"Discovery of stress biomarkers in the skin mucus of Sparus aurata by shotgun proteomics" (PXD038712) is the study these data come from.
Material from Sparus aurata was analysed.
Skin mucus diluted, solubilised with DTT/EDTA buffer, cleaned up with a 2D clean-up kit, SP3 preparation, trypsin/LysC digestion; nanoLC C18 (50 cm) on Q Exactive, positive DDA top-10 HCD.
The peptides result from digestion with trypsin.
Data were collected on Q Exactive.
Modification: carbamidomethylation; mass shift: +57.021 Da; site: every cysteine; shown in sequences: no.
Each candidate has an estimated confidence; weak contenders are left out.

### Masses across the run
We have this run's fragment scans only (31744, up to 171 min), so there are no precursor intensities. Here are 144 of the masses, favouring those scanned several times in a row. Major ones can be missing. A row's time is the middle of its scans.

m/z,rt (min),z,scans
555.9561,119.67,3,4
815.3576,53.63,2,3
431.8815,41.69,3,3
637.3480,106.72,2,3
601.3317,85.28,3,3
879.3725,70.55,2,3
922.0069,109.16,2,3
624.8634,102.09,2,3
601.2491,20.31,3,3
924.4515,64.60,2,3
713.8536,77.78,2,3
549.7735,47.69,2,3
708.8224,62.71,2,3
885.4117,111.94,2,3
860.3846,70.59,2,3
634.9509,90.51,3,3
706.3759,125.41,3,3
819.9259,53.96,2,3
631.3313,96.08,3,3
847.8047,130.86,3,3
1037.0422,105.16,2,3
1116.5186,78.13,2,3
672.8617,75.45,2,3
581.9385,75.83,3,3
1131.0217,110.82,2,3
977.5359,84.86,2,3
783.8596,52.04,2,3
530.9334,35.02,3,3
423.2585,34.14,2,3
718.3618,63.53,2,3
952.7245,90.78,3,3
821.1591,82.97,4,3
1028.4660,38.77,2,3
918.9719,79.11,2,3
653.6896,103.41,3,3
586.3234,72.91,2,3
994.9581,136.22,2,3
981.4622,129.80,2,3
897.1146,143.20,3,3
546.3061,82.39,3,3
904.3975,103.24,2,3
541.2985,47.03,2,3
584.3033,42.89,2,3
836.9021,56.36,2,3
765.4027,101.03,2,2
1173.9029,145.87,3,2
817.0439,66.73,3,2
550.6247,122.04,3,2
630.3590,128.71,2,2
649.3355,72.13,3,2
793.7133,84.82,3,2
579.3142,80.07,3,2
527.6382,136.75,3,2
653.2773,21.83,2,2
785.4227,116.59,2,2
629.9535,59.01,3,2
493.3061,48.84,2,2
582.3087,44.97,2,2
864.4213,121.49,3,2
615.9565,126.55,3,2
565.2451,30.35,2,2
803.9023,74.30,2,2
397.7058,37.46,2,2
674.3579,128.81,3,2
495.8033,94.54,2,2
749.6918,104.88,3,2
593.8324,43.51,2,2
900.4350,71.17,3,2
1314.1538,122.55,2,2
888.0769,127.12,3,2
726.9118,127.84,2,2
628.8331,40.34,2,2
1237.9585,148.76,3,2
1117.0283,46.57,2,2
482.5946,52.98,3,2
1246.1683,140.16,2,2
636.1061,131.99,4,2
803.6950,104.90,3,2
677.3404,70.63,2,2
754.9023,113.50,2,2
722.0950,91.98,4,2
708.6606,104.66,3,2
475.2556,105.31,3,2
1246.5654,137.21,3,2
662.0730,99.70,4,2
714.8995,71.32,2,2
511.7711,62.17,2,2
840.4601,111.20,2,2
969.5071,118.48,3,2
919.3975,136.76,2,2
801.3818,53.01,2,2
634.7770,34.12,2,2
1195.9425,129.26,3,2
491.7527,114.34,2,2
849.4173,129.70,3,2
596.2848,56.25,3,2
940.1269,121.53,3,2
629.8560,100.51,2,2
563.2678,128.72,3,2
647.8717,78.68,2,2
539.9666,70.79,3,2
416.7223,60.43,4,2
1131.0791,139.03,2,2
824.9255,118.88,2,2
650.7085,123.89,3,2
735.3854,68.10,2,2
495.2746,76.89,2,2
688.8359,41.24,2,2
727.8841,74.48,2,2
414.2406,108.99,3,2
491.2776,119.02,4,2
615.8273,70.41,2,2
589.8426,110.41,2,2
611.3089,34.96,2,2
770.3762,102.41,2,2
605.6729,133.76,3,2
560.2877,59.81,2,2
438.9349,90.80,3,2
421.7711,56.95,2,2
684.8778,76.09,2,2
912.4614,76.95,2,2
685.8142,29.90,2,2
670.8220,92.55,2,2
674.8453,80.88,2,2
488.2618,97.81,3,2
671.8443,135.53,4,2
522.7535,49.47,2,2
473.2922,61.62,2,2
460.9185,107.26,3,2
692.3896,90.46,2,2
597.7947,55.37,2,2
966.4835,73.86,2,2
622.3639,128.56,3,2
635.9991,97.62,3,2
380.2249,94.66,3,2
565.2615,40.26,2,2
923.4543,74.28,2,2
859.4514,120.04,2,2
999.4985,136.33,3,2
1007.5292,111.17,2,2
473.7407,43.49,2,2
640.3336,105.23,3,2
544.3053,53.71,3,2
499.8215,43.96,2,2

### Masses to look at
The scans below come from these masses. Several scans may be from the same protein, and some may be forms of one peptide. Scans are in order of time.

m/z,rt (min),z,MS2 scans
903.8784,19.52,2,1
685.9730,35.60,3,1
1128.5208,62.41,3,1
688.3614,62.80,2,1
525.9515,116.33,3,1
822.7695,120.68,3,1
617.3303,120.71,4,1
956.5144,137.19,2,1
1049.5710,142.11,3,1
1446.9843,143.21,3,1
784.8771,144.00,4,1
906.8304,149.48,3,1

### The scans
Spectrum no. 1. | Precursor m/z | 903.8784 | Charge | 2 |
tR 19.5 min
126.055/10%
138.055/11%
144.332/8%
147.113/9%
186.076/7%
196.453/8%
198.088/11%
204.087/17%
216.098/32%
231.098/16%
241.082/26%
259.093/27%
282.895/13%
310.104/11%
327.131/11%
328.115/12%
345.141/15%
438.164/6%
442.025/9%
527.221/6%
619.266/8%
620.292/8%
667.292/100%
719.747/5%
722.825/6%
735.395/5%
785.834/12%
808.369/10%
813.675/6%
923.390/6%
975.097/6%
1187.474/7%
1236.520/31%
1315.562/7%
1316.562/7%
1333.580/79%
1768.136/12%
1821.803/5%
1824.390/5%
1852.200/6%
Likeliest peptide: EESQPPTDDSTTNEEK
Chance of being right: 0.90
Could also be: none in contention
Annotation: y12(2+) = 667.292, y12 = 1333.580, internal-SQ = 216.098, y11 = 1236.520, b2 = 259.093, b2-H2O = 241.082, a2 = 231.098, internal-ESQ = 345.141, b3-H2O = 328.115, internal-SQ-H2O = 198.088, internal-ESQ-H2O = 327.131, y7 = 808.369, y1 = 147.113, y5 = 620.292, b11 = 1187.474, y12-NH3 = 1316.562, y12-H2O = 1315.562, y8 = 923.390

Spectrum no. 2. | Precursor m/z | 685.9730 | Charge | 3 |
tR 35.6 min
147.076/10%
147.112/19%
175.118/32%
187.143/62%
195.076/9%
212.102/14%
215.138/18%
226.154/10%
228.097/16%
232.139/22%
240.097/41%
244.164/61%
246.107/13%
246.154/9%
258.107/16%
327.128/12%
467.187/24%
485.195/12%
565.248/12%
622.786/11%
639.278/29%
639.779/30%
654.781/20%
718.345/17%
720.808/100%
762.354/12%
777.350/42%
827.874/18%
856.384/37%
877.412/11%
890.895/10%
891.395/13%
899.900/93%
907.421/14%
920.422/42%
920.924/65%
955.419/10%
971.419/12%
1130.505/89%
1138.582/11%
Likeliest peptide: EQSGTIYMQNADEERER
Chance of being right: 0.99
Could also be: none in contention
Annotation: y11(2+) = 720.808, y15(2+) = 899.900, internal-TI-CO = 187.143, y12(2+) = 777.350, b2-H2O = 240.097, y14(2+) = 856.384, y1 = 175.118, y10(2+) iso1 = 639.779, y10(2+) = 639.278, internal-TI = 215.138, y13(2+) = 827.874, y5 = 718.345, internal-SGT-H2O = 228.097, b2 = 258.107, y15-NH3(2+) = 891.395, internal-SGT = 246.107, y9-NH3(2+) = 565.248, b3-H2O = 327.128, b5-H2O = 485.195, y16-NH3(2+) = 955.419, y15-H2O(2+) = 890.895

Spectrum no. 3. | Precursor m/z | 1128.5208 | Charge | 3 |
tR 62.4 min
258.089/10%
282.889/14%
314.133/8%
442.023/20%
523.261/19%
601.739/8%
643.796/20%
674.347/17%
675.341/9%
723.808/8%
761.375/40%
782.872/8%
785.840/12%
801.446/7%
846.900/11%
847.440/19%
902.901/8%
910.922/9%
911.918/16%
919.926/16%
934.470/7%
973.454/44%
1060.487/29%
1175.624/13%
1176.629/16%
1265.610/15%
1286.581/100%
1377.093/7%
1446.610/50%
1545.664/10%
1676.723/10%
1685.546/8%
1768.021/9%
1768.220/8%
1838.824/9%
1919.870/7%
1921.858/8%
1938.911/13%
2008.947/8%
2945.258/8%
Likeliest peptide: LHASNPNLSTTETNTQEVCPESPDSPTDVSR
Chance of being right: 0.90
Could also be: none in contention
Annotation: y12 = 1286.581, y13 = 1446.610, y9 = 973.454, y7 = 761.375, y10 = 1060.487, y12(2+) = 643.796, b8 = 847.440, b5 = 523.261, y6 = 674.347, b17(2+) = 919.926, b12 = 1265.610, b16-NH3(2+) = 846.900, internal-CP = 258.089, b17-H2O(2+) = 910.922, internal-PES = 314.133, y13(2+) = 723.808, b9 = 934.470

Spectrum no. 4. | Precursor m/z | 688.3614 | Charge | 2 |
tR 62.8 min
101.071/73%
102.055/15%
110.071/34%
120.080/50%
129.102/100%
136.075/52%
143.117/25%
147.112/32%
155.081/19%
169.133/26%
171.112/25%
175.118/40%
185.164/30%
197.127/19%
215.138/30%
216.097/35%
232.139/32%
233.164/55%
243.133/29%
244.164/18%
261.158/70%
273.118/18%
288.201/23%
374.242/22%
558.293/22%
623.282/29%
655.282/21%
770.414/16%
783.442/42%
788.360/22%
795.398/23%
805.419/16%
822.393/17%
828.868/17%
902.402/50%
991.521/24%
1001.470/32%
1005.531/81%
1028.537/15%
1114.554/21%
Likeliest peptide: FLIVNAQQNDGR at M+1
Chance of being right: 0.90
Could also be: none in contention
Annotation: imm. Q = 101.071, b2 = 261.158, a2 = 233.164, imm. F = 120.080, y8 = 902.402, y1 = 175.118, y2 = 232.139, y9 = 1001.470, y7 = 788.360, b3 = 374.242, y10 = 1114.554

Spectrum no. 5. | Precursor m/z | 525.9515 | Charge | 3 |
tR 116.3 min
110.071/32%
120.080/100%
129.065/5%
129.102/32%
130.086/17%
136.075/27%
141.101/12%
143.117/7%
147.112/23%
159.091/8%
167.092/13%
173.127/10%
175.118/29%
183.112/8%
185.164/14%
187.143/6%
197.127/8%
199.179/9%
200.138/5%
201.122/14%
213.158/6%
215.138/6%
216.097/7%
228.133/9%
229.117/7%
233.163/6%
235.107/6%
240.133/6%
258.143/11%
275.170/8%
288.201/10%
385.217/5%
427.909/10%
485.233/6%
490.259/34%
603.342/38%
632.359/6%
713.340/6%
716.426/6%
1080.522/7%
Likeliest peptide: LNQELDFILSQQK
Chance of being right: 0.99
Could also be: none in contention
Annotation: imm. F = 120.080, y5 = 603.342, y4 = 490.259, y1-H2O = 129.102, y1 = 147.112, y1-NH3 = 130.086, internal-LS = 201.122, y2-NH3 = 258.143, internal-LS-CO = 173.127, b2 = 228.133, internal-LS-H2O = 183.112, y2 = 275.170, internal-SQ = 216.097, internal-LD = 229.117, b6 = 713.340, y6 = 716.426, b4 = 485.233, y3-H2O = 385.217, a2 = 200.138

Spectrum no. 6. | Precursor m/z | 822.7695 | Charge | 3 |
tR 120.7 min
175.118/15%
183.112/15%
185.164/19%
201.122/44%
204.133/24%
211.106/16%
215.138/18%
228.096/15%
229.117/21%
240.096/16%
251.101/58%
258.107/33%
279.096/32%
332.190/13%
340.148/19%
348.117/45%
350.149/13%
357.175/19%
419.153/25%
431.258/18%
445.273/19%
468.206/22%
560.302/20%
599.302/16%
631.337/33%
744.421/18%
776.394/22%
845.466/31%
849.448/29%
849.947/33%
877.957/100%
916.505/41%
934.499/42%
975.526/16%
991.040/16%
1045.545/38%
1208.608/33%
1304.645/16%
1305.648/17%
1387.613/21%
Likeliest peptide: EVEQLLGPADDTRYHVLVNLGK
Chance of being right: 0.90
Could also be: none in contention
Annotation: y16(2+) = 877.957, a2 = 201.122, y17(2+) = 934.499, y15(2+) iso1 = 849.947, y15(2+) = 849.448, y2 = 204.133, b4-H2O = 468.206, b2 = 229.117, b3-H2O = 340.148, internal-VEQ = 357.175, y4 = 431.258, b5 = 599.302, b2-H2O = 211.106, y18(2+) = 991.040
Likely interfering peptide: DYSAYEATIADLQGK [z=2] - b2 = 279.096, y3 = 332.190, y4 = 445.273, y5 = 560.302, y6 = 631.337, y7 = 744.421, y8 = 845.466, y9 = 916.505, y10 = 1045.545, y11 = 1208.608

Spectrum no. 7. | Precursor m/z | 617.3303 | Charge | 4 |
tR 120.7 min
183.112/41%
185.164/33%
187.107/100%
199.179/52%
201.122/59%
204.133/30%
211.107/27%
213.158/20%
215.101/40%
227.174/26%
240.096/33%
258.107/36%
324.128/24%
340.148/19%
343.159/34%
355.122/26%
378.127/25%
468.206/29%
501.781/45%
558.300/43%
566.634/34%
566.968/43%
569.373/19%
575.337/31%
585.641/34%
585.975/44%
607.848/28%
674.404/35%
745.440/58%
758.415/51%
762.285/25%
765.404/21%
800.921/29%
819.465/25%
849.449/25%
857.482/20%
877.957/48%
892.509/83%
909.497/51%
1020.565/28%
The same neutral mass as scan 6, at another charge and at about the same time. Shared peaks include that scan's y2, y15(2+) and y16(2+).
Likeliest peptide: EVEQLLGPADDTRYHVLVNLGK
Chance of being right: 0.60
Could also be: none in contention
Annotation: y2-NH3 = 187.107, a2 = 201.122, y16(2+) = 877.957, y16(3+) iso1 = 585.975, y15(3+) iso1 = 566.968, y15(3+) = 566.634, y16(3+) = 585.641, y2 = 204.133, y14(2+) = 800.921, b4-H2O = 468.206, b2-H2O = 211.107, y15(2+) = 849.449, y13(2+) = 765.404, b3-H2O = 340.148

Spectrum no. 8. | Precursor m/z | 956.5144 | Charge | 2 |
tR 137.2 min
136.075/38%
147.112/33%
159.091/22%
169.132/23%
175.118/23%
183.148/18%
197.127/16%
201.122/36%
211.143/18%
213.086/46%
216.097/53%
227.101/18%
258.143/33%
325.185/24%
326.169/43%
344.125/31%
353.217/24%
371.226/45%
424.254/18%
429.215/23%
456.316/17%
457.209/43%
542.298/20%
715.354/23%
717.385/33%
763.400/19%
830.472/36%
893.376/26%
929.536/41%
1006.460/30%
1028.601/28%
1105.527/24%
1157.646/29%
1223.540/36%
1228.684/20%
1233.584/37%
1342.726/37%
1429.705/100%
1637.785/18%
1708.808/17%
Likeliest peptide: LPDMLNAEVVLGNVQTAK
Chance of being right: 0.99
Could also be: none in contention
Annotation: b4 = 457.209, b3 = 326.169, y9 = 929.536, y13 = 1342.726, y8 = 830.472, y2-NH3 = 201.122, y7 = 717.385, y1 = 147.112, internal-PDM = 344.125, y11 = 1157.646, y10 = 1028.601, a4 = 429.215, y12 = 1228.684, b2 = 211.143, a2 = 183.148

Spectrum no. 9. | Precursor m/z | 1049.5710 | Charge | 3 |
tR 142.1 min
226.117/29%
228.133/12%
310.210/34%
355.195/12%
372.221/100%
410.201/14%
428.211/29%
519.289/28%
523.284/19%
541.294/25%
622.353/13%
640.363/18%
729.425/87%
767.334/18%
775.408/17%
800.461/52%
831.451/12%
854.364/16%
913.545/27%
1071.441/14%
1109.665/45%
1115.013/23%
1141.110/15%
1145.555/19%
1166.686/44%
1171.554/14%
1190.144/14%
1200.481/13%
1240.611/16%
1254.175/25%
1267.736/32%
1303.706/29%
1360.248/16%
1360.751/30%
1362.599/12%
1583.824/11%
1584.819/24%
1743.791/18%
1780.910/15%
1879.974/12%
Likeliest peptide: SGSPVLVQVQLEREEEVTGPVIAPLFPQK
Chance of being right: 0.90
Could also be: none in contention
Annotation: y3 = 372.221, y6 = 729.425, y7 = 800.461, y10 = 1109.665, y11 = 1166.686, internal-PVL = 310.210, y12 = 1267.736, y24(2+) iso1 = 1360.751, y23(2+) = 1303.706, b5 = 428.211, internal-PQ = 226.117, y4 = 519.289, y8 = 913.545, y22(2+) = 1254.175, b6 = 541.294, b6-H2O = 523.284, b7 = 640.363, y24(2+) = 1360.248, b16 = 1780.910, b5-H2O = 410.201, y21(2+) = 1190.144, b7-H2O = 622.353, y3-NH3 = 355.195, internal-VQ = 228.133, b17 = 1879.974

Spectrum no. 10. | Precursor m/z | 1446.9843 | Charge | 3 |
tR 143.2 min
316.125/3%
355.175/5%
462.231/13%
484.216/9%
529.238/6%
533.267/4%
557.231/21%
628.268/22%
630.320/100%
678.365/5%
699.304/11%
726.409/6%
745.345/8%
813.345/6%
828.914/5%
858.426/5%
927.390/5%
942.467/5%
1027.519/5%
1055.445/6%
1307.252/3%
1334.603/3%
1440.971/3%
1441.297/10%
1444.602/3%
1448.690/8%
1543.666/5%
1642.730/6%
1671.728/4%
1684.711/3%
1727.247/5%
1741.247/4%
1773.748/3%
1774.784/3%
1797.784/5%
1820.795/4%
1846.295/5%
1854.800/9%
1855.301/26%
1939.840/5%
Likeliest peptide: unknown

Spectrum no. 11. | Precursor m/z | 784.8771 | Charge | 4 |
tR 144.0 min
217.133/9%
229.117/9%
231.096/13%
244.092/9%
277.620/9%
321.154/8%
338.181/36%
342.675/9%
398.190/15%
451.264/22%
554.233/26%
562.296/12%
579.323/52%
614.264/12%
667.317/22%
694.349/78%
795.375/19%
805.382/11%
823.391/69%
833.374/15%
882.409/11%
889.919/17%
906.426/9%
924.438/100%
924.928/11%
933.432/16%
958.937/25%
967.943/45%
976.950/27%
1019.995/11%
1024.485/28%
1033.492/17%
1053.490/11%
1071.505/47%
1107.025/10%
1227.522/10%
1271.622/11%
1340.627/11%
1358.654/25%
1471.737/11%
Likeliest peptide: PFGHDLQSSEELSTHLSSLFTEDQIYR
Chance of being right: 0.99
Could also be: none in contention
Annotation: y7 = 924.438, y5 = 694.349, y6 = 823.391, y4 = 579.323, y8 = 1071.505, b18-H2O(2+) = 967.943, y2 = 338.181, b19-H2O(2+) = 1024.485, b18(2+) = 976.950, b5 = 554.233, y11 = 1358.654, y3 = 451.264, b6 = 667.317, b7 = 795.375, b16(2+) = 889.919, b19(2+) = 1033.492, b17(2+) = 933.432, b7(2+) = 398.190, b15(2+) = 833.374, internal-TE = 231.096, y4-NH3 = 562.296, b11(2+) = 614.264, y8-H2O = 1053.490, b8 = 882.409, b17-NH3(2+) = 924.928, y12 = 1471.737, y10 = 1271.622, y6-H2O = 805.382, y17(2+) = 1019.995, b11 = 1227.522, b20(2+) = 1107.025, b5(2+) = 277.620, y7-H2O = 906.426, internal-DQ = 244.092, internal-DL = 229.117, a2 = 217.133, y2-NH3 = 321.154

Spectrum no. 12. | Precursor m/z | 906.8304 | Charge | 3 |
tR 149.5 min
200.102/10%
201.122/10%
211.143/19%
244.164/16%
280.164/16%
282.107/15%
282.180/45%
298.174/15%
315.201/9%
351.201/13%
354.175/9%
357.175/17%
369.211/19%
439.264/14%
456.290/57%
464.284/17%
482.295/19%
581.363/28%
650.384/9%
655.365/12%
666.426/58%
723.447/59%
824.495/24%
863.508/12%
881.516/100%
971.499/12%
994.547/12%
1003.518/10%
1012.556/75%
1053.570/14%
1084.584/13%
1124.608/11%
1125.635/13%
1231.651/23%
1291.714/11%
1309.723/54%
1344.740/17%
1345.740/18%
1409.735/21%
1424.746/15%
Likeliest peptide: PLASIVSWAQAGLDPSIMGTGPIPAIR
Chance of being right: 0.99
Could also be: none in contention
Annotation: y9 = 881.516, y10 = 1012.556, y7 = 723.447, y6 = 666.426, y4 = 456.290, y13 = 1309.723, b3 = 282.180, b6 = 581.363, y8 = 824.495, b14 = 1409.735, b4 = 369.211, b5 = 482.295, b2 = 211.143, b5-H2O = 464.284, internal-AGLD = 357.175, internal-PSI-H2O = 280.164, internal-PSI = 298.174, y14 = 1424.746, b10 = 1053.570, y4-NH3 = 439.264, b4-H2O = 351.201, y11 = 1125.635, y10-H2O = 994.547, y13(2+) = 655.365, y9-H2O = 863.508, b11 = 1124.608, y13-H2O = 1291.714, internal-AQ = 200.102, internal-SI = 201.122, b7-H2O = 650.384

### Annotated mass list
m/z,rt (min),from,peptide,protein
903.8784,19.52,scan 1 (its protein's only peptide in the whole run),EESQPPTDDSTTNEEK,ATG12 (rests on one peptide)
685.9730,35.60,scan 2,EQSGTIYMQNADEERER,NUP62
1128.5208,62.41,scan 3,LHASNPNLSTTETNTQEVCPESPDSPTDVSR,OSBPL3
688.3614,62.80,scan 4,FLIVNAQQNDGR at M+1,Complement C3-like (A0A671YCL8)
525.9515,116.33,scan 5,LNQELDFILSQQK,NUP62
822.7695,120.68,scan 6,EVEQLLGPADDTRYHVLVNLGK,SNRNP200
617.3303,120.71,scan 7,EVEQLLGPADDTRYHVLVNLGK (uncertain),"SNRNP200, if the peptide is right"
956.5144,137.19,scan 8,LPDMLNAEVVLGNVQTAK,SNRNP200
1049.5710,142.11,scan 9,SGSPVLVQVQLEREEEVTGPVIAPLFPQK,SNRNP200
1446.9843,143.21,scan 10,not assigned,-
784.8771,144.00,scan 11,PFGHDLQSSEELSTHLSSLFTEDQIYR,G6PD
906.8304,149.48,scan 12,PLASIVSWAQAGLDPSIMGTGPIPAIR,ACAT2

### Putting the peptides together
- Scans 2 and 5: 2 peptides of Nuclear pore glycoprotein p62 (NUP62, A0A671YQY3). These scans cover residues 430-442 and 457-473 of its 563 residues.
- Scans 6, 8 and 9: 3 peptides of U5 small nuclear ribonucleoprotein 200 kDa helicase (SNRNP200, A0A671XRR3). These scans cover residues 156-177, 895-912 and 2029-2057 of its 2136 residues. Scan 7 may belong here too.